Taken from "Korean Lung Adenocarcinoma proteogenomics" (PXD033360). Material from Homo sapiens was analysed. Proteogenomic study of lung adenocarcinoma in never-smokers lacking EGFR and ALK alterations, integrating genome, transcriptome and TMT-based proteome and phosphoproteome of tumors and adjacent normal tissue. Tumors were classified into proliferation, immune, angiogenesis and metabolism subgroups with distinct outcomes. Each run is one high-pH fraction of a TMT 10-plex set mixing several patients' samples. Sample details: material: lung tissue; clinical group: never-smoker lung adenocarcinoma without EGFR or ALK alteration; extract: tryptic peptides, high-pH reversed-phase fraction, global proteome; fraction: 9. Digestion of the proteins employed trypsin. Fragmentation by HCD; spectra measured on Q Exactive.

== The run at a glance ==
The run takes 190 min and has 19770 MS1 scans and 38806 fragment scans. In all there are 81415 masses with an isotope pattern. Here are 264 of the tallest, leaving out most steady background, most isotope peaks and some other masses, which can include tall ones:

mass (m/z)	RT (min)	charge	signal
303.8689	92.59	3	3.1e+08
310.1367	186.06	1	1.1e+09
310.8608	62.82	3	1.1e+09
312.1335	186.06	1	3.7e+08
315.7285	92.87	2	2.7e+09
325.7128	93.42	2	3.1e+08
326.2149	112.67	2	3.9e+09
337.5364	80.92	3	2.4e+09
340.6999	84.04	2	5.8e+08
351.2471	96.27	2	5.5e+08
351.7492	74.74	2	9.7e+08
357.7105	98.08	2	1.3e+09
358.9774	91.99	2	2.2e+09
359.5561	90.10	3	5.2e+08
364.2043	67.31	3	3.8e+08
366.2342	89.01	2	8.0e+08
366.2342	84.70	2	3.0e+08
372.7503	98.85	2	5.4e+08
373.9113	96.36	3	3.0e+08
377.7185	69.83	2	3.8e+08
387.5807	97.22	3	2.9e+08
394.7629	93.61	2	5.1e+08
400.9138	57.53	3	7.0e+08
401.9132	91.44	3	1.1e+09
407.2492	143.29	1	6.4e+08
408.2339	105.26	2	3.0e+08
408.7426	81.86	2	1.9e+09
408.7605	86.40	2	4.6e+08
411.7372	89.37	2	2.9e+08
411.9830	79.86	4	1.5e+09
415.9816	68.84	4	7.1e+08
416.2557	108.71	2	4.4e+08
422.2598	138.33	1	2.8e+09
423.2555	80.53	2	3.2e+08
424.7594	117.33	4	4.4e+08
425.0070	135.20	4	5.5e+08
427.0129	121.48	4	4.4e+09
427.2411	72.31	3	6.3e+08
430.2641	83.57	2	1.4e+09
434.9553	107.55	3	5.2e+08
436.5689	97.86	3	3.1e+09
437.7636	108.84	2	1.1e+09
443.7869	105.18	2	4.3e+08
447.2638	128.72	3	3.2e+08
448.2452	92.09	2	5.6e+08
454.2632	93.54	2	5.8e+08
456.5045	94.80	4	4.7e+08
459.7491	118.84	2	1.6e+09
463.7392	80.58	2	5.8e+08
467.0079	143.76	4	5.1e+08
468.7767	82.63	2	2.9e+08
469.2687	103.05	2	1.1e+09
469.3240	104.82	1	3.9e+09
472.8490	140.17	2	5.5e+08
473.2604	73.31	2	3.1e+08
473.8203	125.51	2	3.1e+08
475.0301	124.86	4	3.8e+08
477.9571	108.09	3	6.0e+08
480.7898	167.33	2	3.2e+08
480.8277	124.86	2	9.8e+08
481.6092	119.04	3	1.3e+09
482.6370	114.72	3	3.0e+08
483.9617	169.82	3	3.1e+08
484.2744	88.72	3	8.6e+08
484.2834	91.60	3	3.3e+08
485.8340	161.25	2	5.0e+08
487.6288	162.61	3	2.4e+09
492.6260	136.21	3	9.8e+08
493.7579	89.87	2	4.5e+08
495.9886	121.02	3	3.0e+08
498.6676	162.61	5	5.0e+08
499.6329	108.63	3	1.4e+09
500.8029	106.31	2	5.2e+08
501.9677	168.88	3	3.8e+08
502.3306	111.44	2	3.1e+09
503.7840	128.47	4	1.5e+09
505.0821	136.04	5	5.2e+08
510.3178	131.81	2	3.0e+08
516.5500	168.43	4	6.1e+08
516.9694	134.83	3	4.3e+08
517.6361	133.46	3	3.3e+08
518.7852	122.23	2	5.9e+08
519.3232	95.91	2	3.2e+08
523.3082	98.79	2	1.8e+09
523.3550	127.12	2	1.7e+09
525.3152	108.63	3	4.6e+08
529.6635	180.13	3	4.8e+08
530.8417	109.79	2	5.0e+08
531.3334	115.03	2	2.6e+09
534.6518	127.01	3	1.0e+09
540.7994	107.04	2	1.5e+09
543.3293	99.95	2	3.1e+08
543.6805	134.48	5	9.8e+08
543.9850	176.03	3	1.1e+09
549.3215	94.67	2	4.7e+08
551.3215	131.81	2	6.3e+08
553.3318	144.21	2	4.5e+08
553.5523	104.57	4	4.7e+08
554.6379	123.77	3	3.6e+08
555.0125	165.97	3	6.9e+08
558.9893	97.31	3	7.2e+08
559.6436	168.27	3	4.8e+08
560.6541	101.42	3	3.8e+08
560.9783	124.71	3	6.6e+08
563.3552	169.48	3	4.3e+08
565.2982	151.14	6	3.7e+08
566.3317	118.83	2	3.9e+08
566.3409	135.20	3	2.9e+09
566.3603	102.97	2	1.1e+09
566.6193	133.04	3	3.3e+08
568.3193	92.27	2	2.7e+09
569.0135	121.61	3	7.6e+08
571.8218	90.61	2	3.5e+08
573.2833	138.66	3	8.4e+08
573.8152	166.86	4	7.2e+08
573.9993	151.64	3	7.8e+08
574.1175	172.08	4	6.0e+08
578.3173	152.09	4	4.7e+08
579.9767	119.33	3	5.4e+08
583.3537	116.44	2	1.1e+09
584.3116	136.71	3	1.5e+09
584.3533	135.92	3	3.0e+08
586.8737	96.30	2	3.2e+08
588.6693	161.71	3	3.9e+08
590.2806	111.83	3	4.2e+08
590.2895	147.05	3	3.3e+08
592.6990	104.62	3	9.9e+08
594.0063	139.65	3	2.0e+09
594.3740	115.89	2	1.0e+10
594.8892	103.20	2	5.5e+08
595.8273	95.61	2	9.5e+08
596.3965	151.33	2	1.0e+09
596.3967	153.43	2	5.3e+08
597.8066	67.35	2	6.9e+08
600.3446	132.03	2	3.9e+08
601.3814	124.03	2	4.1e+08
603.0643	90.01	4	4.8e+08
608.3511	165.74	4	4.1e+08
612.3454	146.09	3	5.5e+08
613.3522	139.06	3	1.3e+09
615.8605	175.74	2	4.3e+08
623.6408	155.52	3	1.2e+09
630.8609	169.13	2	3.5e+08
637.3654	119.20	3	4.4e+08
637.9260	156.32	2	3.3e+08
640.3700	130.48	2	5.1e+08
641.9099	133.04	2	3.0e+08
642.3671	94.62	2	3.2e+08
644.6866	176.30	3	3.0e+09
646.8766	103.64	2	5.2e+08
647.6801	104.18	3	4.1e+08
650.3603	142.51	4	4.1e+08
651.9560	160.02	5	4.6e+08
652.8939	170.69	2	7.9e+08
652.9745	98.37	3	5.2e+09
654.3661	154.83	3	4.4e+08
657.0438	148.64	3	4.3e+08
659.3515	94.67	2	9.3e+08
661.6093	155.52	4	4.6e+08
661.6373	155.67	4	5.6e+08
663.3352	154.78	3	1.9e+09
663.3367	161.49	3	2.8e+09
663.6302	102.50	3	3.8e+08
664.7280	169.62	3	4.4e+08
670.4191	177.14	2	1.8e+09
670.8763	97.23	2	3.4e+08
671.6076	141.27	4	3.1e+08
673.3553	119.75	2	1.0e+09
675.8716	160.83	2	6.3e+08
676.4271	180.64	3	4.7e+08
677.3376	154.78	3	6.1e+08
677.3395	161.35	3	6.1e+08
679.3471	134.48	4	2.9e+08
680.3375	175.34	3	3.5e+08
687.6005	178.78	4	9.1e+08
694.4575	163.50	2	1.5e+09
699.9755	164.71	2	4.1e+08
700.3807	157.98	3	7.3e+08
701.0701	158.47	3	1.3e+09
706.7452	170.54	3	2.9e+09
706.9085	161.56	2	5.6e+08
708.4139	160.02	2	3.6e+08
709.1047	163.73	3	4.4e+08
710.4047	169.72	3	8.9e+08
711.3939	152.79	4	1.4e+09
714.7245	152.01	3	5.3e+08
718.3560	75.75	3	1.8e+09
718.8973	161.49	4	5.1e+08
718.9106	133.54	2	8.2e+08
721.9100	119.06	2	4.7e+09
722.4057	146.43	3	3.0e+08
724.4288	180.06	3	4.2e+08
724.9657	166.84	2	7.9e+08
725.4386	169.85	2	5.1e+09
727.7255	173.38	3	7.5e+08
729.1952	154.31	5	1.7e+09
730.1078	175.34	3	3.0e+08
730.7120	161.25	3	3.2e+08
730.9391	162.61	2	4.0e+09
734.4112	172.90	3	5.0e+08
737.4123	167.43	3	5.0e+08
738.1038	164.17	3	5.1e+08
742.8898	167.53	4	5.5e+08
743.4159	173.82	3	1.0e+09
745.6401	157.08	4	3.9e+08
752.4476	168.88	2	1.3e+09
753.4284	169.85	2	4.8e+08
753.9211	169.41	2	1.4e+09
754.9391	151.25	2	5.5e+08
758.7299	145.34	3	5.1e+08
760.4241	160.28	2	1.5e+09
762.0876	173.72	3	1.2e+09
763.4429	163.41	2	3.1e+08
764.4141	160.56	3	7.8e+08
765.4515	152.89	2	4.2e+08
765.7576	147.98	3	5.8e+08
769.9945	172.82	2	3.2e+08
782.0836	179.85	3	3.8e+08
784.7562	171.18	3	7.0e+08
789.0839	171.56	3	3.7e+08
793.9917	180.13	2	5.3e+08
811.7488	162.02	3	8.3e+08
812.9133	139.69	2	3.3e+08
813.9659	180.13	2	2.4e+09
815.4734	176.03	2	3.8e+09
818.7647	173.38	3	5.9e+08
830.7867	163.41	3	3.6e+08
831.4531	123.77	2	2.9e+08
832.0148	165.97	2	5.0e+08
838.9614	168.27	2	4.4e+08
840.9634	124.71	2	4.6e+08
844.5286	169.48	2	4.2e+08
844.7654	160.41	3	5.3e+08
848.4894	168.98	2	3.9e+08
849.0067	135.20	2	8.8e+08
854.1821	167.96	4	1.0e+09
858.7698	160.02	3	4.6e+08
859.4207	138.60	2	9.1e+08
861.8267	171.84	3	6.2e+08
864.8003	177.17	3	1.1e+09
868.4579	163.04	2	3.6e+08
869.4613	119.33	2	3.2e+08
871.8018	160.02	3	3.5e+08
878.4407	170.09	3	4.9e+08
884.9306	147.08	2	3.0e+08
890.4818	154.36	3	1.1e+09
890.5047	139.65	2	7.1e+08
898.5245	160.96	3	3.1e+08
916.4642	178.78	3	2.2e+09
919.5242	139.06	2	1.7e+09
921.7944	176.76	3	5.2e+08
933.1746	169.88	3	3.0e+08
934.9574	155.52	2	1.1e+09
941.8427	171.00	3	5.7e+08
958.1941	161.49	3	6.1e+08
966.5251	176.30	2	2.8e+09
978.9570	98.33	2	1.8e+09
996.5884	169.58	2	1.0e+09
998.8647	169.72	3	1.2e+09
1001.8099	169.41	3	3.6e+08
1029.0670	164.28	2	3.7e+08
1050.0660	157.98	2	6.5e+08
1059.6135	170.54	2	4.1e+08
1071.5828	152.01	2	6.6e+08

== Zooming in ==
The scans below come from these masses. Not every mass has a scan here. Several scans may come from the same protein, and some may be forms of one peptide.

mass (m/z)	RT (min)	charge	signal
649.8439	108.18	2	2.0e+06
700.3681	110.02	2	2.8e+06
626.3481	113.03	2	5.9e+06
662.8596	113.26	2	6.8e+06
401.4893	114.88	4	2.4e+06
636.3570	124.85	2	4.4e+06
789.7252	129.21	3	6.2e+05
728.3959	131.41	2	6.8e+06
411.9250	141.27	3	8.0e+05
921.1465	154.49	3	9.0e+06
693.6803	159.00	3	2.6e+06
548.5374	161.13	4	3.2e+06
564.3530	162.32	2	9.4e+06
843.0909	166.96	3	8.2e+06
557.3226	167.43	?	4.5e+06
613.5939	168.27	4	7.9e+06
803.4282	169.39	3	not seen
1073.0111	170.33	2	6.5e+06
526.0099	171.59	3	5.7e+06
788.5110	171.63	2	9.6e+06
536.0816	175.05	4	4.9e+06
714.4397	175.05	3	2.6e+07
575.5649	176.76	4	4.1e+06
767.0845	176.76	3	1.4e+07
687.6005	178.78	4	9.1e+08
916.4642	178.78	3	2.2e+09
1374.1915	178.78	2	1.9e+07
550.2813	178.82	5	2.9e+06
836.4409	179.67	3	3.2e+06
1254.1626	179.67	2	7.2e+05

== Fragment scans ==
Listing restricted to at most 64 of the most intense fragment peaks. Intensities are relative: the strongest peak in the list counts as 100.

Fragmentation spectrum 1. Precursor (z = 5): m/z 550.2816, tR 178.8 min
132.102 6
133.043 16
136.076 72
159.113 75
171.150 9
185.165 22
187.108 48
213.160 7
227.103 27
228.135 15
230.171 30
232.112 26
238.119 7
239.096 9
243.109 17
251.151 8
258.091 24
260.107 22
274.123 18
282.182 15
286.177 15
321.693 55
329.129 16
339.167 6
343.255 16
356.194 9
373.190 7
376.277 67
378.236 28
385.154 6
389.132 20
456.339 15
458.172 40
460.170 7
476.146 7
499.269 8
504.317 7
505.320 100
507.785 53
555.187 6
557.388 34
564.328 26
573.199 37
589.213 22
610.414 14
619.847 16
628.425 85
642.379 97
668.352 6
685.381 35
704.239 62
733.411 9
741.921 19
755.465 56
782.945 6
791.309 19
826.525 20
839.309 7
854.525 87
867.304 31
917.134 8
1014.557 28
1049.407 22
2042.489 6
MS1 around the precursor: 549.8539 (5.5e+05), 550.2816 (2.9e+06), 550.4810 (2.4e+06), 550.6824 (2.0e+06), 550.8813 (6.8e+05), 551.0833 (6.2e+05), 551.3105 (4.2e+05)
Suggested sequence: MPC[+57.0215]AEDYLSVVLNQLC[+57.0215]VLHEK[+229.1629]
Conf.: high
Lower-ranked matches: nothing close
Source protein: Albumin (ALB, P02768)
Ions assigned: {"imm(C(cam))": 133.043, "imm(Y)": 136.076, "internal SV-CO": 159.113, "internal VL-CO": 185.165, "internal SV": 187.108, "internal VL": 213.160, "internal LN": 228.135, "intact tag": 230.171, "internal C[+57.0215]V-CO": 232.112, "internal NQ": 243.109, "internal LH": 251.151, "internal PC[+57.0215]": 258.091, "internal C[+57.0215]V": 260.107, "internal LC[+57.0215]": 274.123, "internal SVV": 286.177, "y3 2+": 321.693, "internal PC[+57.0215]A": 329.129, "internal LNQ": 356.194, "internal LC[+57.0215]V": 373.190, "y1": 376.277, "y4 2+": 378.236, "b3": 389.132, "internal PC[+57.0215]AE": 458.172, "b4": 460.170, "internal C[+57.0215]AED": 476.146, "y6-NH3 2+": 499.269, "y2": 505.320, "y6 2+": 507.785, "y7 2+": 564.328, "internal PC[+57.0215]AED": 573.199, "b5": 589.213, "y8-NH3 2+": 619.847, "y3": 642.379, "y9 2+": 685.381, "b6": 704.239, "y10-NH3 2+": 733.411, "y10 2+": 741.921, "y4": 755.465, "y11-NH3 2+": 782.945, "a7": 839.309, "y5": 854.525, "b7": 867.304, "y6": 1014.557, "b9-H2O": 1049.407}

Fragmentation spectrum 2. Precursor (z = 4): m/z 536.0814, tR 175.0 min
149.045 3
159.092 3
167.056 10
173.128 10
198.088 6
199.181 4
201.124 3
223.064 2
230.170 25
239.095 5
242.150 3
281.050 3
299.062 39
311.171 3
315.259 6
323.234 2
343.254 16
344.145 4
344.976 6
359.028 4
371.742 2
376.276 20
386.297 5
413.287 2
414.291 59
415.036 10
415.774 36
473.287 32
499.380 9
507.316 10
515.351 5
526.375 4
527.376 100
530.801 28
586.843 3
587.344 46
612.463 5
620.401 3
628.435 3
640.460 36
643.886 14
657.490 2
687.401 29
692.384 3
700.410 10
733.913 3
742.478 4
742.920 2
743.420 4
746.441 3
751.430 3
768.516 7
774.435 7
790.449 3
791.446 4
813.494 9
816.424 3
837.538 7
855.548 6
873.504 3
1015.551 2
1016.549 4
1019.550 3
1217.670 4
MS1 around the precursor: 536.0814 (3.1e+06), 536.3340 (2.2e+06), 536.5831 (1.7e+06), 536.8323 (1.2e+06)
Suggested sequence: [+229.1629]-IALLQSLLDDANLRK[+229.1629]
Conf.: high
Lower-ranked matches: nothing close
Source protein: Protein Hook homolog 3 (HOOK3, Q86VS8)
Ions assigned: {"internal SL-CO": 173.128, "internal SL": 201.124, "intact tag": 230.170, "internal LQ": 242.150, "a1": 315.259, "y3 2+": 323.234, "b1": 343.254, "internal LDD": 344.145, "y4-NH3 2+": 371.742, "y1": 376.276, "a2": 386.297, "b2": 414.291, "y5 2+": 415.774, "y6 2+": 473.287, "a3": 499.380, "y2-NH3": 515.351, "b3": 527.376, "y7 2+": 530.801, "y8 2+": 587.344, "a4": 612.463, "y3-NH3": 628.435, "b4": 640.460, "y9 2+": 643.886, "y10 2+": 687.401, "y4-NH3": 742.478, "y11-NH3 2+": 742.920, "y11 2+": 751.430, "b5": 768.516, "b6-H2O": 837.538, "b6": 855.548}

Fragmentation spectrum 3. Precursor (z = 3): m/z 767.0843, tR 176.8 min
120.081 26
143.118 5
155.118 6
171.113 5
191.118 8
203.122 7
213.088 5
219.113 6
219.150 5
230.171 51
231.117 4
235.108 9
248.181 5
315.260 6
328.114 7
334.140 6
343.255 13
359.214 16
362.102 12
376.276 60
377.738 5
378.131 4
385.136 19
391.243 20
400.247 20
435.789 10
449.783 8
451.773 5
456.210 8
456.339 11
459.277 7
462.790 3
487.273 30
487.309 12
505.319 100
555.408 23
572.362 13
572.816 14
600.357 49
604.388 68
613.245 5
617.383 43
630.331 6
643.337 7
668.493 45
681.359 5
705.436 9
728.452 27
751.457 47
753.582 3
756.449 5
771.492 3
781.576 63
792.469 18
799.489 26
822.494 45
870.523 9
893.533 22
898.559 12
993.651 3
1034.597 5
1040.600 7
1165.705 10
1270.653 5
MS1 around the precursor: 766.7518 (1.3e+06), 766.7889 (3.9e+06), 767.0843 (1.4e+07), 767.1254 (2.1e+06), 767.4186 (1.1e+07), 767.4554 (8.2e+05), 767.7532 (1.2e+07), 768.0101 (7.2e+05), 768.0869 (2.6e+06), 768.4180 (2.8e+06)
Suggested sequence: EQLK[+229.1629]AVMDDFAAFVEK[+229.1629]
Conf.: high
Lower-ranked matches: nothing close
Source protein: Albumin (ALB, P02768)
Ions assigned: {"imm(F)": 120.081, "internal AV-CO": 143.118, "internal AV": 171.113, "internal FA-CO": 191.118, "internal VM-CO": 203.122, "internal FA": 219.113, "intact tag": 230.171, "internal VM": 231.117, "internal DFA": 334.140, "internal MDD": 362.102, "y1": 376.276, "internal DDF": 378.131, "b5-H2O 2+": 391.243, "b5 2+": 400.247, "b6 2+": 449.783, "y2-H2O": 487.309, "y2": 505.319, "b8 2+": 572.816, "y3": 604.388, "b9 2+": 630.331, "b4": 728.452, "y4": 751.457, "a5": 771.492, "b5": 799.489, "y5": 822.494, "y6": 893.533, "b6": 898.559, "y7": 1040.600, "y9": 1270.653}

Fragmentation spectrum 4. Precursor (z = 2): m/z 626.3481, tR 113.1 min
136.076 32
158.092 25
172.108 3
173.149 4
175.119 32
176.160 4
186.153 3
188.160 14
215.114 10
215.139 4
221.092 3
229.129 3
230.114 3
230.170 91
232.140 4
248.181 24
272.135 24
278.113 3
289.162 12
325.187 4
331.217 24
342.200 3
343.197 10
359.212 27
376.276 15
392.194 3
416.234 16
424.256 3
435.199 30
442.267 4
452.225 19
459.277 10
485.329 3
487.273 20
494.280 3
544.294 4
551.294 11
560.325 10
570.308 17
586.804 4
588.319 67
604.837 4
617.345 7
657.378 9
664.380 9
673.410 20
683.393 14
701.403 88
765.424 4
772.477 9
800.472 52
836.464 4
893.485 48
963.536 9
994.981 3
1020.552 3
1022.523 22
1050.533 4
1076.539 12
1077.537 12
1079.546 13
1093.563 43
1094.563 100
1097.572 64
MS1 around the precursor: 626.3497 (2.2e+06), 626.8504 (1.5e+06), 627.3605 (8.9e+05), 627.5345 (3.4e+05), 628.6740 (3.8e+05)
Suggested sequence: [+229.1629]-EGATLVYGGR
Conf.: high
Lower-ranked matches: nothing close
Source protein: Mitochondrial 10-formyltetrahydrofolate dehydrogenase (ALDH1L2, Q3SY69)
Ions assigned: {"imm(Y)": 136.076, "y1-NH3": 158.092, "y1": 175.119, "y2-NH3": 215.114, "internal TL": 215.139, "internal YG": 221.092, "internal GAT": 230.114, "intact tag": 230.170, "y2": 232.140, "y3-NH3": 272.135, "internal YGG": 278.113, "y3": 289.162, "a1": 331.217, "internal GATL": 343.197, "b1": 359.212, "b2": 416.234, "y4-NH3": 435.199, "y4": 452.225, "a3": 459.277, "b3": 487.273, "y5": 551.294, "a4": 560.325, "b4-H2O": 570.308, "b4": 588.319, "prec-H2O 2+": 617.345, "y6": 664.380, "a5": 673.410, "b5-H2O": 683.393, "b5": 701.403, "y7": 765.424, "a6": 772.477, "b6": 800.472, "y8": 836.464, "y9": 893.485, "b7": 963.536, "b8": 1020.552}

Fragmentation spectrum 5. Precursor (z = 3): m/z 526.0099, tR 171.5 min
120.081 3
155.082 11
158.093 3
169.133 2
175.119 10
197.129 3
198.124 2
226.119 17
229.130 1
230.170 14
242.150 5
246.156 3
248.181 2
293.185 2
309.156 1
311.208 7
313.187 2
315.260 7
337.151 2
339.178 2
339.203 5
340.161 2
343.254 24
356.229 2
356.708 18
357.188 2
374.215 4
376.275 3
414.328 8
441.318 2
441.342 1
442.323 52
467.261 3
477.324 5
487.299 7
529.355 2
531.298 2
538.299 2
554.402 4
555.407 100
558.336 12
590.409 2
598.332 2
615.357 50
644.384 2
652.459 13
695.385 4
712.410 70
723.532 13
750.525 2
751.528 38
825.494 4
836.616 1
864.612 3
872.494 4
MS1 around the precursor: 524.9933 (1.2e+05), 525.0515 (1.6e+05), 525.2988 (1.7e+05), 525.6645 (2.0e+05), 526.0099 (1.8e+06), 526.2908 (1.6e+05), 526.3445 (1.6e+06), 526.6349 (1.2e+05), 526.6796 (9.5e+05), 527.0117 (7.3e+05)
Suggested sequence: [+229.1629]-LVLPVLPGALQAR
Conf.: high
Lower-ranked matches: nothing close
Source protein: Pulmonary surfactant-associated protein B (SFTPB, P07988)
Ions assigned: {"internal PG": 155.082, "y1-NH3": 158.093, "internal PV-CO": 169.133, "y1": 175.119, "internal PV": 197.129, "internal PGA": 226.119, "y2-NH3": 229.130, "intact tag": 230.170, "internal LQ": 242.150, "y2": 246.156, "internal ALQ": 313.187, "a1": 315.260, "internal LPGA": 339.203, "b1": 343.254, "y7 2+": 356.708, "y3-NH3": 357.188, "y3": 374.215, "a2": 414.328, "b2": 442.323, "internal PGALQ": 467.261, "y4": 487.299, "internal PGALQA": 538.299, "b3": 555.407, "y5": 558.336, "y6-NH3": 598.332, "y6": 615.357, "b4": 652.459, "y7-NH3": 695.385, "y7": 712.410, "a5": 723.532, "b5": 751.528, "y8": 825.494, "a6": 836.616, "b6": 864.612}

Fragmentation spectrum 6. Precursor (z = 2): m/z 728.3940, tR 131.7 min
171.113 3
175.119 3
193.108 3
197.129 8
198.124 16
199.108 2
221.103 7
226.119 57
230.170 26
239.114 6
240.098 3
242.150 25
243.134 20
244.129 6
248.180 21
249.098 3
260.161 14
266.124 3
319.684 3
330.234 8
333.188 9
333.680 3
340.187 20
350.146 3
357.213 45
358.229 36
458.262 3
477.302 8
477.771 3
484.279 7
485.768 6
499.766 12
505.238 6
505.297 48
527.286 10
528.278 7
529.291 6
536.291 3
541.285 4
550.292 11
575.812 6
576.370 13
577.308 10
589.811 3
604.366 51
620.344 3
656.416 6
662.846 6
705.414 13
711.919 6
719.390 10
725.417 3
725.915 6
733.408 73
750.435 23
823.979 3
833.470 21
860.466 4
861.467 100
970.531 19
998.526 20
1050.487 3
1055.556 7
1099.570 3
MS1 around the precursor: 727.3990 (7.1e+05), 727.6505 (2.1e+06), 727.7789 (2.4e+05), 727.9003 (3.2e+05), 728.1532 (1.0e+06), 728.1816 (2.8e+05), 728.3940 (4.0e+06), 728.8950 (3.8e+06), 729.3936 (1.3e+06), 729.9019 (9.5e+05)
Suggested sequence: [+229.1629]-QFVEQHTPQL
Conf.: high
Lower-ranked matches: nothing close
Source protein: Pulmonary surfactant-associated protein B (SFTPB, P07988)
Ions assigned: {"internal TP-CO": 171.113, "internal PQ-CO": 198.124, "internal TP": 199.108, "internal HT-H2O": 221.103, "internal PQ": 226.119, "intact tag": 230.170, "internal HT": 239.114, "y2-H2O": 242.150, "y2-NH3": 243.134, "y2": 260.161, "internal QH": 266.124, "a1": 330.234, "y3-NH3": 340.187, "y3": 357.213, "b1": 358.229, "y4": 458.262, "a2": 477.302, "b6 2+": 499.766, "b2": 505.297, "b7-H2O 2+": 541.285, "b7 2+": 550.292, "a3": 576.370, "y5-H2O": 577.308, "b8-H2O 2+": 589.811, "b3": 604.366, "b9 2+": 662.846, "a4": 705.414, "prec-H2O 2+": 719.390, "b4": 733.408, "a5": 833.470, "b5": 861.467, "a6": 970.531, "b6": 998.526, "b7": 1099.570}

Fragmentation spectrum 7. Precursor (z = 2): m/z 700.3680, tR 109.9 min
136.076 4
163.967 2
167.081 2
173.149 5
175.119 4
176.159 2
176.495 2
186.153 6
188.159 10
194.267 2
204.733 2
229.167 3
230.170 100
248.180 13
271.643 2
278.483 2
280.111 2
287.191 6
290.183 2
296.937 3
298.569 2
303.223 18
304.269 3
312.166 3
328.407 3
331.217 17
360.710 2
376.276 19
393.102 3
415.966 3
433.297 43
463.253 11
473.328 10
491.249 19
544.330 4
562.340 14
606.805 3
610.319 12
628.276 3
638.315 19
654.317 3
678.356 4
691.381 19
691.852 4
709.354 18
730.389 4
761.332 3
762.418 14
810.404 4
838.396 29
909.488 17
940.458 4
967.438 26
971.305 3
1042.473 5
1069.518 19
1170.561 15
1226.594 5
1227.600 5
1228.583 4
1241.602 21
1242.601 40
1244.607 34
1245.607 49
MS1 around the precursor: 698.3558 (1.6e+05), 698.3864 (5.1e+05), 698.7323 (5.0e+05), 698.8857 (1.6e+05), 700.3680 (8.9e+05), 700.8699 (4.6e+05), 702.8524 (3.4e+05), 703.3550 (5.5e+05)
Suggested sequence: [+229.1629]-TC[+57.0215]FAEEGK[+229.1629]
Conf.: high
Lower-ranked matches: nothing close
Source protein: Albumin (ALB, P02768)
Ions assigned: {"intact tag": 230.170, "a1": 303.223, "b1": 331.217, "y1": 376.276, "y2": 433.297, "a2": 463.253, "b2": 491.249, "y3-H2O": 544.330, "y3": 562.340, "a3": 610.319, "b3": 638.315, "y4": 691.381, "prec-NH3 2+": 691.852, "b4": 709.354, "y5": 762.418, "a5": 810.404, "b5": 838.396, "y6": 909.488, "b6": 967.438, "y7": 1069.518}

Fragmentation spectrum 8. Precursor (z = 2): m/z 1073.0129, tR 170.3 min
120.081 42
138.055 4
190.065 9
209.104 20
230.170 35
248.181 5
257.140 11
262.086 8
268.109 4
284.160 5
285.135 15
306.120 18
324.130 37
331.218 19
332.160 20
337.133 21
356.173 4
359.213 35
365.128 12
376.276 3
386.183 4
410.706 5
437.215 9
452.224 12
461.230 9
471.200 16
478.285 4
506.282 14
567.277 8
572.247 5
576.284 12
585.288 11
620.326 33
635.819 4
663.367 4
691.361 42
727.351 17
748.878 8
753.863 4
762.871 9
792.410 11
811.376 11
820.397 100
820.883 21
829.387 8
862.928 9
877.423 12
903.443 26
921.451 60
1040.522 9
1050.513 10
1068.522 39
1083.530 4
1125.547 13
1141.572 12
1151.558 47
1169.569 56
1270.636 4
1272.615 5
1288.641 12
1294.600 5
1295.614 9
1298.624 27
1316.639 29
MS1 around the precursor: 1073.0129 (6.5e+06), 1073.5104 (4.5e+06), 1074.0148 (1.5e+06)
Suggested sequence: [+229.1629]-EFNAETFTFHADIC[+57.0215]TL
Conf.: high
Lower-ranked matches: nothing close
Source protein: Albumin (ALB, P02768)
Ions assigned: {"imm(F)": 120.081, "internal HA": 209.104, "intact tag": 230.170, "internal FH-CO": 257.140, "internal C[+57.0215]T": 262.086, "internal FH": 285.135, "internal HAD": 324.130, "a1": 331.218, "internal FHA": 356.173, "b1": 359.213, "internal TFH": 386.183, "internal HADI": 437.215, "internal FHAD": 471.200, "a2": 478.285, "b2": 506.282, "b3": 620.326, "a4": 663.367, "b4": 691.361, "b10 2+": 727.351, "b11-H2O 2+": 753.863, "b11 2+": 762.871, "a5": 792.410, "y7-H2O": 811.376, "b5": 820.397, "y7": 829.387, "b6-H2O": 903.443, "b6": 921.451, "a7": 1040.522, "b7-H2O": 1050.513, "b7": 1068.522, "a8": 1141.572, "b8-H2O": 1151.558, "b8": 1169.569, "a9": 1288.641, "b9-H2O": 1298.624, "b9": 1316.639}

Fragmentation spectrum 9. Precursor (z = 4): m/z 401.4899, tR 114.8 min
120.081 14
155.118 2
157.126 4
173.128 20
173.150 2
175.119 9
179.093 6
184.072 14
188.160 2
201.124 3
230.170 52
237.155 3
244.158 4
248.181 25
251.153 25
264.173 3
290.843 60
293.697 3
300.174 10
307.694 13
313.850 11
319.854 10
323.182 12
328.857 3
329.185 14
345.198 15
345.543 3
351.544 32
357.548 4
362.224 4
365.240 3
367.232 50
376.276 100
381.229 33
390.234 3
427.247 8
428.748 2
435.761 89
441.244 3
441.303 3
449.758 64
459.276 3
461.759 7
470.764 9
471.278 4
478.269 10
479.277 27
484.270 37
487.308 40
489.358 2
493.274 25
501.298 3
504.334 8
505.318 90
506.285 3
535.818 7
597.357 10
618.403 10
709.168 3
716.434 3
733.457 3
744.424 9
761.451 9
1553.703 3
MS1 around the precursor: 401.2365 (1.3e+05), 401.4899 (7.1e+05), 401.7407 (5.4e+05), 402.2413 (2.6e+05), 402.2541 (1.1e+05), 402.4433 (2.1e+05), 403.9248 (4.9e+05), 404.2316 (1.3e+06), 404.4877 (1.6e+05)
Suggested sequence: [+229.1629]-DRLFHSLEK[+229.1629]
Conf.: high
Lower-ranked matches: nothing close
Source protein: Protein Hook homolog 3 (HOOK3, Q86VS8)
Ions assigned: {"imm(F)": 120.081, "internal SL-CO": 173.128, "internal SL": 201.124, "intact tag": 230.170, "y2-H2O 2+": 244.158, "b2 2+": 251.153, "b5 3+": 300.174, "b3 2+": 307.694, "b6 3+": 329.185, "b1": 345.198, "y1": 376.276, "b4 2+": 381.229, "b5-NH3 2+": 441.244, "b5 2+": 449.758, "b2-NH3": 484.270, "y2-H2O": 487.308, "b6 2+": 493.274, "b2": 501.298, "y2": 505.318, "b3-NH3": 597.357, "y3": 618.403, "a4": 733.457, "b4-NH3": 744.424, "b4": 761.451}

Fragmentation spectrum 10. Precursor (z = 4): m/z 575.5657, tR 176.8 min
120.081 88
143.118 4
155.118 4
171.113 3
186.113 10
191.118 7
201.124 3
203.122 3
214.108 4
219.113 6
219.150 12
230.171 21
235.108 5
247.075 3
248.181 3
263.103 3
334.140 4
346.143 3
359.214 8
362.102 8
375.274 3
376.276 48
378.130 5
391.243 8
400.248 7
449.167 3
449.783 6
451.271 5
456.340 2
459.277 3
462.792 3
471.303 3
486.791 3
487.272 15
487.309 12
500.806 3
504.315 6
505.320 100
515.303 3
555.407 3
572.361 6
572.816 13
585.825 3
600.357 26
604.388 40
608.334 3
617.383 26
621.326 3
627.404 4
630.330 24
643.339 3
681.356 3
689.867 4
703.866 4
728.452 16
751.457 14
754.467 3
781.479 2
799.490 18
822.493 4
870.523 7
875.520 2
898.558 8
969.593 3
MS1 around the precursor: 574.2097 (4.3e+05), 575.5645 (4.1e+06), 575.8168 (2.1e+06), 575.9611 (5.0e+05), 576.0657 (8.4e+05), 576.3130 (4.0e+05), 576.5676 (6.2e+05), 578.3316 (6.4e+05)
The same neutral mass as scan 3, in a different charge state and at about the same time. Recurring here: that scan's b6 2+, b8 2+, b9 2+, y1, y2, y3, y4 and y5.
Suggested sequence: EQLK[+229.1629]AVMDDFAAFVEK[+229.1629]
Conf.: high
Lower-ranked matches: nothing close
Source protein: Albumin (ALB, P02768)
Ions assigned: {"imm(F)": 120.081, "internal AV-CO": 143.118, "internal AV": 171.113, "internal FA-CO": 191.118, "internal FA": 219.113, "intact tag": 230.171, "internal DF-CO": 235.108, "internal MD": 247.075, "internal DF": 263.103, "internal DFA": 334.140, "internal VMD": 346.143, "internal MDD": 362.102, "y1": 376.276, "internal DDF": 378.130, "b5-H2O 2+": 391.243, "b5 2+": 400.248, "internal DDFA": 449.167, "b6 2+": 449.783, "y2-H2O": 487.309, "y2": 505.320, "b7 2+": 515.303, "b8 2+": 572.816, "y3": 604.388, "b9-H2O 2+": 621.326, "b9 2+": 630.330, "b10 2+": 703.866, "b4": 728.452, "y4": 751.457, "b5-H2O": 781.479, "b5": 799.490, "y5": 822.493, "y6-H2O": 875.520, "b6": 898.558}

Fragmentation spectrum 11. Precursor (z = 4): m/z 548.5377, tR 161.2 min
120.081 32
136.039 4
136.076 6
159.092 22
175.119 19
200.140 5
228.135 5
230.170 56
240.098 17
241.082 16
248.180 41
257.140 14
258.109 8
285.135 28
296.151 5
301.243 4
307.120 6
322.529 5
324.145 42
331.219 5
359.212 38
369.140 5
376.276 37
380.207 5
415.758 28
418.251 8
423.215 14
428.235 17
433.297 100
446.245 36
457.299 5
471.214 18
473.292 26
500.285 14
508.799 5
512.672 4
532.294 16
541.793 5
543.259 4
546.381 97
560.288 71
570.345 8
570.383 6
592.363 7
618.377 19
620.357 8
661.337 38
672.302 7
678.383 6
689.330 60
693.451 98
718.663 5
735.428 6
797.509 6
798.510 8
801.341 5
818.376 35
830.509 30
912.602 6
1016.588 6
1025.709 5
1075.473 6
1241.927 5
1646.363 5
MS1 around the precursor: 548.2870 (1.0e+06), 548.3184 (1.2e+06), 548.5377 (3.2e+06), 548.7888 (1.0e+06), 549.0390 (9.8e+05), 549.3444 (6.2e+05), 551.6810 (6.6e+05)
Suggested sequence: [+229.1629]-ESNEEEQVWHFLGK[+229.1629] via the M+1 peak
Conf.: high
Lower-ranked matches: nothing close
Source protein: Inorganic pyrophosphatase 2, mitochondrial (PPA2, Q9H2U2)
Ions assigned: {"imm(F)": 120.081, "imm(W)": 159.092, "internal QV-CO": 200.140, "internal QV": 228.135, "intact tag": 230.170, "internal EQ-H2O": 240.098, "internal HF-CO": 257.140, "internal EQ": 258.109, "internal HF": 285.135, "internal WH-CO": 296.151, "internal WH": 324.145, "a1": 331.219, "b1": 359.212, "y1": 376.276, "y5 2+": 415.758, "a2": 418.251, "internal VWH": 423.215, "b2-H2O": 428.235, "y2": 433.297, "b2": 446.245, "internal WHF": 471.214, "y6-NH3 2+": 500.285, "y6 2+": 508.799, "a3": 532.294, "b3-NH3": 543.259, "y3": 546.381, "b3": 560.288, "a4": 661.337, "b4-NH3": 672.302, "b4": 689.330, "y4": 693.451, "b5-NH3": 801.341, "b5": 818.376, "y5": 830.509, "y6": 1016.588, "b7": 1075.473}

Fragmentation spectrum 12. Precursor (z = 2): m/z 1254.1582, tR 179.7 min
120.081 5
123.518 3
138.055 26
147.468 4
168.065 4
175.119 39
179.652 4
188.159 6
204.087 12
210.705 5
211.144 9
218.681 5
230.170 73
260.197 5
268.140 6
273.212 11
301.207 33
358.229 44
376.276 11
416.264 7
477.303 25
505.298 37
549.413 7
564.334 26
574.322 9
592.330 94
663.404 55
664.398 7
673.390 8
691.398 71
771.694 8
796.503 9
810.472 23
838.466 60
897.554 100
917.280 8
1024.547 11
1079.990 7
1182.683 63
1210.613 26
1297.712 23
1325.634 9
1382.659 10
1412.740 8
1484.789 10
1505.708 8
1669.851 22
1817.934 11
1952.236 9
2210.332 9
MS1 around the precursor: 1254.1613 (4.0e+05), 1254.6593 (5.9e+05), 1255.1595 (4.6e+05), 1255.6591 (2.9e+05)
Suggested sequence: [+229.1629]-AGFSVFWADDGLDTGPILLQR
Conf.: high
Lower-ranked matches: nothing close
Source protein: Mitochondrial 10-formyltetrahydrofolate dehydrogenase (ALDH1L2, Q3SY69)
Ions assigned: {"imm(F)": 120.081, "y1": 175.119, "internal PI": 211.144, "intact tag": 230.170, "a1": 273.212, "b1": 301.207, "b2": 358.229, "y3": 416.264, "a3": 477.303, "b3": 505.298, "a4": 564.334, "b4-H2O": 574.322, "b4": 592.330, "a5": 663.404, "b5-H2O": 673.390, "b5": 691.398, "y7": 796.503, "a6": 810.472, "b6": 838.466, "y8": 897.554, "b7": 1024.547, "y11": 1182.683, "b9": 1210.613, "y12": 1297.712, "b10": 1325.634, "b11": 1382.659, "y13": 1412.740, "y15": 1669.851}

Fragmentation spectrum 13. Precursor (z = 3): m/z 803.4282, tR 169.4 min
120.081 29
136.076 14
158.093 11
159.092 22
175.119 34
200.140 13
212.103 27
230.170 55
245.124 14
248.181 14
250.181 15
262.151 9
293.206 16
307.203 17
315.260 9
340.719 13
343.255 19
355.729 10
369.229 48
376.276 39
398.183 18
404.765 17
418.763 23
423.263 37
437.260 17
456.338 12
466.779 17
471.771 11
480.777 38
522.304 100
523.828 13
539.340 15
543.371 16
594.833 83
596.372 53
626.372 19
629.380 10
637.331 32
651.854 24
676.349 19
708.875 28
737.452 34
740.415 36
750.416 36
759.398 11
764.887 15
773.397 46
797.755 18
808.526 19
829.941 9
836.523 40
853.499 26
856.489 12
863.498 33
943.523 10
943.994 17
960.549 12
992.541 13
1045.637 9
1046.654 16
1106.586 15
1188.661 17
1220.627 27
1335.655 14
Suggested sequence: [+229.1629]-LRNPYSIDNNELLDFLSR
Conf.: high
Lower-ranked matches: nothing close
Source protein: Multiple C2 and transmembrane domain-containing protein 2 (MCTP2, Q6DN12)
Ions assigned: {"imm(F)": 120.081, "imm(Y)": 136.076, "y1-NH3": 158.093, "y1": 175.119, "internal NP": 212.103, "intact tag": 230.170, "y2-NH3": 245.124, "b2 2+": 250.181, "y2": 262.151, "b3 2+": 307.203, "a1": 315.260, "b1": 343.255, "b4 2+": 355.729, "b5 2+": 437.260, "b6-H2O 2+": 471.771, "b6 2+": 480.777, "y4": 522.304, "b8 2+": 594.833, "b3-NH3": 596.372, "y5": 637.331, "b9 2+": 651.854, "b10 2+": 708.875, "y6": 750.416, "b11-NH3 2+": 764.887, "b11 2+": 773.397, "prec-NH3 3+": 797.755, "b12 2+": 829.941, "b5-NH3": 856.489, "y7": 863.498, "b6-NH3": 943.523, "b14 2+": 943.994, "b6": 960.549, "y8": 992.541, "y9": 1106.586, "b8": 1188.661, "y10": 1220.627, "y11": 1335.655}
Probable co-eluting peptide: [+229.1629]-LLSHGVPLPNWLINSYK[+229.1629], charge 3, m/z 803.81; its peaks: y1 376.276, b2 456.338, y2 539.340, b3 543.371, y3 626.372, b5 737.452, y4 740.415, b6 836.523, y5 853.499, b8 1046.654

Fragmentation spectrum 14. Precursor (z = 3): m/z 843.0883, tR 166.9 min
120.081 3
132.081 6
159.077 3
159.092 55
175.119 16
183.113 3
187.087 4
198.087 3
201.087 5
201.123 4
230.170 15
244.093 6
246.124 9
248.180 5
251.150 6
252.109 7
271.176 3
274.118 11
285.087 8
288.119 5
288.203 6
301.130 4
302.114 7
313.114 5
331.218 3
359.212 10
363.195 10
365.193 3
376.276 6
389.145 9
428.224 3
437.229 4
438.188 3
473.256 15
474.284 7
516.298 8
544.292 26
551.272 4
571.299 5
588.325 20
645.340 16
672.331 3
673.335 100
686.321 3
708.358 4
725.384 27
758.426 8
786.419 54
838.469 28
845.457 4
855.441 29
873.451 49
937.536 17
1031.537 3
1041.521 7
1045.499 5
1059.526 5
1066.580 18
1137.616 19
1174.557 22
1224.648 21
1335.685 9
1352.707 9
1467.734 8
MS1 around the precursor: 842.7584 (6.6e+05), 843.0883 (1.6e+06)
Suggested sequence: [+229.1629]-ENAEISWDQSAEVLHNWIR via the M+1 peak
Conf.: high
Lower-ranked matches: nothing close
Source protein: Mitochondrial 10-formyltetrahydrofolate dehydrogenase (ALDH1L2, Q3SY69)
Ions assigned: {"internal SA": 159.077, "imm(W)": 159.092, "y1": 175.119, "internal IS-H2O": 183.113, "internal AE": 201.087, "internal IS": 201.123, "intact tag": 230.170, "internal DQ": 244.093, "internal SW-CO": 246.124, "internal LH": 251.150, "internal HN": 252.109, "y2-NH3": 271.176, "internal SW": 274.118, "internal SAE": 288.119, "y2": 288.203, "internal NW": 301.130, "internal WD": 302.114, "a1": 331.218, "b1": 359.212, "y5 2+": 363.195, "internal LHN": 365.193, "internal SWD": 389.145, "internal HNW": 438.188, "b2": 473.256, "y3": 474.284, "a3": 516.298, "b3": 544.292, "internal LHNW": 551.272, "y4-NH3": 571.299, "y4": 588.325, "a4": 645.340, "b4": 673.335, "y5-NH3": 708.358, "y5": 725.384, "a5": 758.426, "b5": 786.419, "y6": 838.469, "a6": 845.457, "b6-H2O": 855.441, "b6": 873.451, "y7": 937.536, "a7": 1031.537, "b7-H2O": 1041.521, "b7": 1059.526, "y8": 1066.580, "y9": 1137.616, "b8": 1174.557, "y10": 1224.648, "y11-NH3": 1335.685, "y11": 1352.707, "y12": 1467.734}

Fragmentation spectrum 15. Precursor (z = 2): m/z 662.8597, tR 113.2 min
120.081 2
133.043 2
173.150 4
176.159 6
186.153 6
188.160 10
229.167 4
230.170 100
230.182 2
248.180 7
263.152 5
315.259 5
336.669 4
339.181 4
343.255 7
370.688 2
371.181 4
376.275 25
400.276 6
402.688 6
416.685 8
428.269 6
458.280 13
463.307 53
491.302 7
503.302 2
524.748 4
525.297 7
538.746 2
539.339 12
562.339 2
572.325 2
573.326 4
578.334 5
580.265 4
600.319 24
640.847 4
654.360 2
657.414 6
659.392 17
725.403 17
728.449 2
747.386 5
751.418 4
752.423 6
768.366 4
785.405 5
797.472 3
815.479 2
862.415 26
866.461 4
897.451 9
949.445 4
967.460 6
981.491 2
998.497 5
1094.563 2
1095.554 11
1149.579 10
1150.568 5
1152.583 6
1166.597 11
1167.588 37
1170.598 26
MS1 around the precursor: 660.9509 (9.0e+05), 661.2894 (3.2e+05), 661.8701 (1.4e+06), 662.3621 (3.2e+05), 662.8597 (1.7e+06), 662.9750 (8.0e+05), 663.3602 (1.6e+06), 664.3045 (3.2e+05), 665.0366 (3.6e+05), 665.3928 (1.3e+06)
Suggested sequence: [+229.1629]-PTGDFDSK[+229.1629]
Conf.: high
Lower-ranked matches: nothing close
Source protein: Eukaryotic translation initiation factor 3 subunit G (EIF3G, O75821)
Ions assigned: {"imm(F)": 120.081, "intact tag": 230.170, "y1": 376.275, "a2": 400.276, "b2": 428.269, "y2": 463.307, "a4": 572.325, "y3": 578.334, "b4": 600.319, "y4": 725.403, "b5": 747.386, "b6": 862.415, "y6": 897.451, "b7": 949.445, "y7": 998.497}

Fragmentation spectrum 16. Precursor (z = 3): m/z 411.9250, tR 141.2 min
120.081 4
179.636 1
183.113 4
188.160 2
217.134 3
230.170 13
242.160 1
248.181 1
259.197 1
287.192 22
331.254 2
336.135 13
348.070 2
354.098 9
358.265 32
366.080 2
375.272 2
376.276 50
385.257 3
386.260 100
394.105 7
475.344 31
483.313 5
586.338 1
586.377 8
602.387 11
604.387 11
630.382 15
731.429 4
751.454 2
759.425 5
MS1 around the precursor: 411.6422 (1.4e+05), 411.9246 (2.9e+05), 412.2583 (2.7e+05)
Suggested sequence: [+229.1629]-GVPFEVK[+229.1629]
Conf.: high
Lower-ranked matches: nothing close
Source protein: Aminoacyl tRNA synthase complex-interacting multifunctional protein 1 (AIMP1, Q12904)
Ions assigned: {"imm(F)": 120.081, "intact tag": 230.170, "a1": 259.197, "b1": 287.192, "a2": 358.265, "y1": 376.276, "b2": 386.260, "y2": 475.344, "b3": 483.313, "y3-H2O": 586.377, "a4": 602.387, "y3": 604.387, "b4": 630.382, "a5": 731.429, "y4": 751.454, "b5": 759.425}

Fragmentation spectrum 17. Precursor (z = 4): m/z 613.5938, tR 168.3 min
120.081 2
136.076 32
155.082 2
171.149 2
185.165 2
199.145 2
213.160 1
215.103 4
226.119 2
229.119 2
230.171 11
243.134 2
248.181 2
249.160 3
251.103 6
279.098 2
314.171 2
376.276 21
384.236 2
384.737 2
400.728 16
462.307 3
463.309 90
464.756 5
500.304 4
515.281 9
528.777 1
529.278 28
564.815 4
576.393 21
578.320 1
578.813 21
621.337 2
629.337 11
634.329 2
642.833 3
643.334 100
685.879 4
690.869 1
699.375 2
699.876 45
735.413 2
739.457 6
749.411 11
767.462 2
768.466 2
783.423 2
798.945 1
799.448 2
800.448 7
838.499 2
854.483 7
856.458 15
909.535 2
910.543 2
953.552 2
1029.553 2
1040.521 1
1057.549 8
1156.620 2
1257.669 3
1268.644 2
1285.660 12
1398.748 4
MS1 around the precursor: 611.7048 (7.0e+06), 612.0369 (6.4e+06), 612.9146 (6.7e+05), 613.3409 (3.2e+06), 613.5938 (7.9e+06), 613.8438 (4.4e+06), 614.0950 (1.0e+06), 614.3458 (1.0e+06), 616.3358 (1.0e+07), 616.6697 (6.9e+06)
Suggested sequence: [+229.1629]-LRGEDQEVELVVDYISK[+229.1629] via the M+1 peak
Conf.: high
Lower-ranked matches: nothing close
Source protein: Mitochondrial 10-formyltetrahydrofolate dehydrogenase (ALDH1L2, Q3SY69)
Ions assigned: {"imm(Y)": 136.076, "internal VV-CO": 171.149, "internal LV-CO": 185.165, "internal VV": 199.145, "internal LV": 213.160, "internal VD": 215.103, "internal EV": 229.119, "intact tag": 230.171, "internal EL": 243.134, "internal DY-CO": 251.103, "internal DY": 279.098, "internal VVD": 314.171, "y1": 376.276, "b5 2+": 400.728, "y2": 463.309, "b6 2+": 464.756, "b7 2+": 529.278, "y3": 576.393, "b8 2+": 578.813, "b9-H2O 2+": 634.329, "b9 2+": 643.334, "b10-H2O 2+": 690.869, "b10 2+": 699.876, "y4": 739.457, "b11 2+": 749.411, "b5-NH3": 783.423, "b12 2+": 798.945, "b12 2+ isotope": 799.448, "b5": 800.448, "y5": 854.483, "b13 2+": 856.458, "y6": 953.552, "a7": 1029.553, "b7-NH3": 1040.521, "b7": 1057.549, "b8": 1156.620, "a9": 1257.669, "b9-NH3": 1268.644, "b9": 1285.660, "b10": 1398.748}

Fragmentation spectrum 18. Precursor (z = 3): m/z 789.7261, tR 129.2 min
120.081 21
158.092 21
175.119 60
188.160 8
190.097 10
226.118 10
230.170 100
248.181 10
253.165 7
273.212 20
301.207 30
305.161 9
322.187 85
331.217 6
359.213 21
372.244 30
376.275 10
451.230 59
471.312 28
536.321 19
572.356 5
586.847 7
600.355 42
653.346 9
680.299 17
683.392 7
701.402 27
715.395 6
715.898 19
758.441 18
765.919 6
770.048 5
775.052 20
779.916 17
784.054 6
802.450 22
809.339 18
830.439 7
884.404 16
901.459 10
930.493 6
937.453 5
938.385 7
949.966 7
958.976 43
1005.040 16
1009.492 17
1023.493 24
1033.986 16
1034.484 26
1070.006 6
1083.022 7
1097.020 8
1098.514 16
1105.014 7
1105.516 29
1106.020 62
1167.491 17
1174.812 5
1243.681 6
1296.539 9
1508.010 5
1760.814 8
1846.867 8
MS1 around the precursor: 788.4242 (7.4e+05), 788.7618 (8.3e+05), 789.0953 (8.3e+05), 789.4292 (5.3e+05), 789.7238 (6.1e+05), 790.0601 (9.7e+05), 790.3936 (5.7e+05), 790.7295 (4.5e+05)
Suggested sequence: [+229.1629]-AAVETTLRETQEENDEFR
Conf.: high
Lower-ranked matches: nothing close
Source protein: Cingulin (CGN, Q9P2M7)
Ions assigned: {"imm(F)": 120.081, "y1-NH3": 158.092, "y1": 175.119, "y3 2+": 226.118, "intact tag": 230.170, "a1": 273.212, "b1": 301.207, "y2-NH3": 305.161, "y2": 322.187, "b2": 372.244, "y3": 451.230, "b3": 471.312, "b8 2+": 536.321, "a4": 572.356, "b4": 600.355, "y5": 680.299, "b5-H2O": 683.392, "b5": 701.402, "b11 2+": 715.395, "b12 2+": 779.916, "prec-NH3 3+": 784.054, "b6": 802.450, "y6": 809.339, "y14 2+": 884.404, "b14 2+": 901.459, "y7": 938.385, "b15-H2O 2+": 949.966, "b15 2+": 958.976, "b16 2+": 1023.493, "y17 2+": 1033.986, "y17 2+ isotope": 1034.484, "b17 2+": 1097.020, "y9": 1167.491, "y10": 1296.539}

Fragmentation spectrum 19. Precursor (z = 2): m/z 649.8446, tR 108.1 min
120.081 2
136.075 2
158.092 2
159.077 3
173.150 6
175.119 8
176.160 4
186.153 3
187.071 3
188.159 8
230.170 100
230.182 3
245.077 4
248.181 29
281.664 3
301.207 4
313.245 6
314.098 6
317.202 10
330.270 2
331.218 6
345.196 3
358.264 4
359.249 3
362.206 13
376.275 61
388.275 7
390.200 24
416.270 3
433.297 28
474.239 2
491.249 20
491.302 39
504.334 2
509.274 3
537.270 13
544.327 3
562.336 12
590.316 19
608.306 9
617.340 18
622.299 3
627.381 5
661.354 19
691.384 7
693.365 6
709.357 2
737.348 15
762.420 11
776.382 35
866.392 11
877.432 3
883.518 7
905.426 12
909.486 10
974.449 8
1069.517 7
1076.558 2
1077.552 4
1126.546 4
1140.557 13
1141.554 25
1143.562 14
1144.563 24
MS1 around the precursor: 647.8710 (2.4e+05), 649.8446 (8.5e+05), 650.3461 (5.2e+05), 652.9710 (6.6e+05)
Against scan 7, the neutral mass is about 101.05 Da lighter. Recurring here: that scan's y1, y2, y3, y4, y5 and y6. Moved by the same mass: scan 7's b2 to 390.200 (b1 here), b3 to 537.270 (b2 here), b4 to 608.306 (b3 here), b5 to 737.348 (b4 here), b6 to 866.392 (b5 here).
Suggested sequence: [+229.1629]-C[+57.0215]FAEEGK[+229.1629]
Conf.: high
Lower-ranked matches: nothing close
Source protein: Albumin (ALB, P02768)
Ions assigned: {"imm(F)": 120.081, "intact tag": 230.170, "y1-H2O": 358.264, "y1-NH3": 359.249, "a1": 362.206, "y1": 376.275, "b1": 390.200, "y2-NH3": 416.270, "y2": 433.297, "a2": 509.274, "b2": 537.270, "y3-H2O": 544.327, "y3": 562.336, "b3": 608.306, "y4": 691.384, "a4": 709.357, "b4": 737.348, "y5": 762.420, "b5": 866.392, "y6": 909.486}

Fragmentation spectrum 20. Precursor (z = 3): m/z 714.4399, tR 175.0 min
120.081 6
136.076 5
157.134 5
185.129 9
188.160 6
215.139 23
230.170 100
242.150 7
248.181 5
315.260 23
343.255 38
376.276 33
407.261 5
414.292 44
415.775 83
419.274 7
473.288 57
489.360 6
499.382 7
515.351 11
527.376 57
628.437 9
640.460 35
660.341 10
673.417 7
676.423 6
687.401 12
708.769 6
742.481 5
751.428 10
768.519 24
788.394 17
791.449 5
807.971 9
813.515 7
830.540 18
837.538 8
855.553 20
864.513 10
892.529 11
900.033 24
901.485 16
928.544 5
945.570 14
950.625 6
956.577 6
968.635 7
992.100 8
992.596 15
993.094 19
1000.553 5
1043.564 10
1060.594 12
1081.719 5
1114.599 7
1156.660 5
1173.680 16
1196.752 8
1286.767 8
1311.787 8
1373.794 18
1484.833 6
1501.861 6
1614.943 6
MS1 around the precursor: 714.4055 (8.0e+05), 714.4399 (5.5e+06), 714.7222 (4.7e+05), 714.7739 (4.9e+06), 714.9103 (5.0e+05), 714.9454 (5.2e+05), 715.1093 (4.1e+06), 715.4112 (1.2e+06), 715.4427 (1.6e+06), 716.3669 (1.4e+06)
Same neutral mass as scan 2, at another charge and at about the same time. Recurring here: that scan's b4, b5, b6, y1, y5 2+, y6 2+, y10 2+ and y11 2+.
Suggested sequence: [+229.1629]-IALLQSLLDDANLRK[+229.1629]
Conf.: high
Lower-ranked matches: nothing close
Source protein: Protein Hook homolog 3 (HOOK3, Q86VS8)
Ions assigned: {"internal AL-CO": 157.134, "internal AL": 185.129, "intact tag": 230.170, "internal LQ": 242.150, "a1": 315.260, "b1": 343.255, "y1": 376.276, "y5-NH3 2+": 407.261, "b2": 414.292, "y5 2+": 415.775, "y6 2+": 473.288, "a3": 499.382, "y2-NH3": 515.351, "b3": 527.376, "y3-NH3": 628.437, "b4": 640.460, "y10 2+": 687.401, "prec-NH3 3+": 708.769, "y4-NH3": 742.481, "y11 2+": 751.428, "b5": 768.519, "y12 2+": 807.971, "y5-NH3": 813.515, "y5": 830.540, "b6-H2O": 837.538, "b6": 855.553, "y13 2+": 864.513, "y14 2+": 900.033, "y6-NH3": 928.544, "y6": 945.570, "b7-H2O": 950.625, "b7": 968.635, "y7-NH3": 1043.564, "y7": 1060.594, "b8": 1081.719, "y8-NH3": 1156.660, "y8": 1173.680, "b9": 1196.752, "y9": 1286.767, "y10": 1373.794, "y11-NH3": 1484.833, "y11": 1501.861, "y12": 1614.943}

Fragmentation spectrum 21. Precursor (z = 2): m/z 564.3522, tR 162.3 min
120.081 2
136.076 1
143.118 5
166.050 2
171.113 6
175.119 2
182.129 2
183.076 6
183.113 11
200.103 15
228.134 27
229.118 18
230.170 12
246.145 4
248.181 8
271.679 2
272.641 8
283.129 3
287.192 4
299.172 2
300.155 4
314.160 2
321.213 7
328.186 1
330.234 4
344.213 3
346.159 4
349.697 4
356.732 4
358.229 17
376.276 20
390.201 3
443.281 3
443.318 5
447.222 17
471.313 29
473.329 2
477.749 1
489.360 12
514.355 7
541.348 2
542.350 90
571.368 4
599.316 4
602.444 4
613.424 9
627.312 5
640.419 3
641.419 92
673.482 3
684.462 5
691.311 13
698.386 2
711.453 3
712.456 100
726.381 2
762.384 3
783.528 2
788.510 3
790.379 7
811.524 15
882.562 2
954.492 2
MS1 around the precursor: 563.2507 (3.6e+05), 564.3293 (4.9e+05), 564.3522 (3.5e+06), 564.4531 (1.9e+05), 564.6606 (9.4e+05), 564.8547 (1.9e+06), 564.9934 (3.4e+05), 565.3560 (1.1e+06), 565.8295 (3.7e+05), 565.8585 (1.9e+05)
Suggested sequence: [+229.1629]-GALAVAVAQV
Conf.: high
Lower-ranked matches: nothing close
Source protein: Pulmonary surfactant-associated protein B (SFTPB, P07988)
Ions assigned: {"internal AV-CO": 143.118, "internal AV": 171.113, "internal AQ": 200.103, "y2-H2O": 228.134, "y2-NH3": 229.118, "intact tag": 230.170, "y2": 246.145, "b1": 287.192, "y3-H2O": 299.172, "y3-NH3": 300.155, "a2": 330.234, "b2": 358.229, "a3": 443.318, "b3": 471.313, "a4": 514.355, "b4": 542.350, "a5": 613.424, "b5": 641.419, "a6": 684.462, "b6": 712.456, "a7": 783.528, "b7": 811.524, "b8": 882.562}

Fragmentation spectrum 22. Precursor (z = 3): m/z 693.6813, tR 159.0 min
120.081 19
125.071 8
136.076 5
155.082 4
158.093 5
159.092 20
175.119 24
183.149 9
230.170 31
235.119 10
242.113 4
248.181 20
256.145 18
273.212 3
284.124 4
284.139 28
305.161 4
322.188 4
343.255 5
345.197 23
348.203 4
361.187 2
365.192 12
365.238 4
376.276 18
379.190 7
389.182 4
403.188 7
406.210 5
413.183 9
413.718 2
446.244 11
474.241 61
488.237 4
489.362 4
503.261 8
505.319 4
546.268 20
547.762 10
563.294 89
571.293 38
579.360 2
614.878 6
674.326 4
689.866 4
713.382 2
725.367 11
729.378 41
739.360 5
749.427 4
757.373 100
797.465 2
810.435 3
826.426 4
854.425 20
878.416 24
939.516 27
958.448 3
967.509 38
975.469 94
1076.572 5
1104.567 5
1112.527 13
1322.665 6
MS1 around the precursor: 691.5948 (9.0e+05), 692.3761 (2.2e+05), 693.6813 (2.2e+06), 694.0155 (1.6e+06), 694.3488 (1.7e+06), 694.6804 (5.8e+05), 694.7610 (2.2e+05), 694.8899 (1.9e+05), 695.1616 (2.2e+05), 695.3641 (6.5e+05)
Suggested sequence: [+229.1629]-DEPWPIHPWEPGSFR
Conf.: high
Lower-ranked matches: nothing close
Source protein: Large ribosomal subunit protein uL3m (MRPL3, P09001)
Ions assigned: {"imm(F)": 120.081, "internal PG": 155.082, "y1-NH3": 158.093, "imm(W)": 159.092, "y1": 175.119, "intact tag": 230.170, "internal HP": 235.119, "internal PGS": 242.113, "internal PW-CO": 256.145, "internal EPG": 284.124, "internal PW": 284.139, "y2-NH3": 305.161, "y2": 322.188, "b1": 345.197, "internal PIH": 348.203, "internal PGSF": 389.182, "internal EPW": 413.183, "a2": 446.244, "b2": 474.241, "y8 2+": 488.237, "y5-NH3": 546.268, "y9-H2O 2+": 547.762, "y5": 563.294, "b3": 571.293, "y6-H2O": 674.326, "a4": 729.378, "b4-H2O": 739.360, "b4": 757.373, "a5": 826.426, "b5": 854.425, "y7": 878.416, "a6": 939.516, "y8-NH3": 958.448, "b6": 967.509, "y8": 975.469, "a7": 1076.572, "b7": 1104.567, "y9": 1112.527, "y11": 1322.665}

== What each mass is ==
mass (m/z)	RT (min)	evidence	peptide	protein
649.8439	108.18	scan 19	[+229.1629]-C[+57.0215]FAEEGK[+229.1629]	ALB
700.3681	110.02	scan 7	[+229.1629]-TC[+57.0215]FAEEGK[+229.1629]	ALB
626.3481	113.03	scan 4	[+229.1629]-EGATLVYGGR	ALDH1L2
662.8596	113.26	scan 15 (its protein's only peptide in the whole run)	[+229.1629]-PTGDFDSK[+229.1629]	EIF3G (rests on one peptide)
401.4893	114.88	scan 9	[+229.1629]-DRLFHSLEK[+229.1629]	HOOK3
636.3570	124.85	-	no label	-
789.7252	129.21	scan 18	[+229.1629]-AAVETTLRETQEENDEFR	CGN
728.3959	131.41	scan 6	[+229.1629]-QFVEQHTPQL	SFTPB
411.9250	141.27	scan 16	[+229.1629]-GVPFEVK[+229.1629]	AIMP1
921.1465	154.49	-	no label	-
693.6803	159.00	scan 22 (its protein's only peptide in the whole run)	[+229.1629]-DEPWPIHPWEPGSFR	MRPL3 (rests on one peptide)
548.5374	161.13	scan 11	[+229.1629]-ESNEEEQVWHFLGK[+229.1629] via the M+1 peak	PPA2
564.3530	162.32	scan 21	[+229.1629]-GALAVAVAQV	SFTPB
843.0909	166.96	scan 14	[+229.1629]-ENAEISWDQSAEVLHNWIR via the M+1 peak	ALDH1L2
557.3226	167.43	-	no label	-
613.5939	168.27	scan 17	[+229.1629]-LRGEDQEVELVVDYISK[+229.1629] via the M+1 peak	ALDH1L2
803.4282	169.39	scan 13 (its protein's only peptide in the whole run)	[+229.1629]-LRNPYSIDNNELLDFLSR	MCTP2 (rests on one peptide)
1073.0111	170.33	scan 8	[+229.1629]-EFNAETFTFHADIC[+57.0215]TL	ALB
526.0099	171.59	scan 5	[+229.1629]-LVLPVLPGALQAR	SFTPB
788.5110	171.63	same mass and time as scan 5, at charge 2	[+229.1629]-LVLPVLPGALQAR	SFTPB
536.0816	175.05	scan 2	[+229.1629]-IALLQSLLDDANLRK[+229.1629]	HOOK3
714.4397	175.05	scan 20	[+229.1629]-IALLQSLLDDANLRK[+229.1629]	HOOK3
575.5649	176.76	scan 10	EQLK[+229.1629]AVMDDFAAFVEK[+229.1629]	ALB
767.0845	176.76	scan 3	EQLK[+229.1629]AVMDDFAAFVEK[+229.1629]	ALB
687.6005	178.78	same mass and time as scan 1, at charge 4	MPC[+57.0215]AEDYLSVVLNQLC[+57.0215]VLHEK[+229.1629]	ALB
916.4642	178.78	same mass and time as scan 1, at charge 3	MPC[+57.0215]AEDYLSVVLNQLC[+57.0215]VLHEK[+229.1629]	ALB
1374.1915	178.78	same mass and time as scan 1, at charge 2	MPC[+57.0215]AEDYLSVVLNQLC[+57.0215]VLHEK[+229.1629]	ALB
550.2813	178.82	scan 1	MPC[+57.0215]AEDYLSVVLNQLC[+57.0215]VLHEK[+229.1629]	ALB
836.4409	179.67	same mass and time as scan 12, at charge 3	[+229.1629]-AGFSVFWADDGLDTGPILLQR	ALDH1L2
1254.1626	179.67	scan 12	[+229.1629]-AGFSVFWADDGLDTGPILLQR	ALDH1L2

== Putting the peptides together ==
- Scans 1, 3, 7, 8, 10 and 19: 5 peptides of Albumin (ALB, P02768). These scans cover residues 470-490, 525-540, 566-581 and 590-597 of its 609 residues.
- Scans 2, 9 and 20: 2 peptides of Protein Hook homolog 3 (HOOK3, Q86VS8). These scans cover residues 489-503 and 641-649 of its 718 residues.
- Scans 4, 12, 14 and 17: 4 peptides of Mitochondrial 10-formyltetrahydrofolate dehydrogenase (ALDH1L2, Q3SY69). These scans cover residues 152-172, 229-247, 416-432 and 789-798 of its 923 residues.
- Scans 5, 6 and 21: 3 peptides of Pulmonary surfactant-associated protein B (SFTPB, P07988). These scans cover residues 176-188, 225-234 and 337-346 of its 381 residues.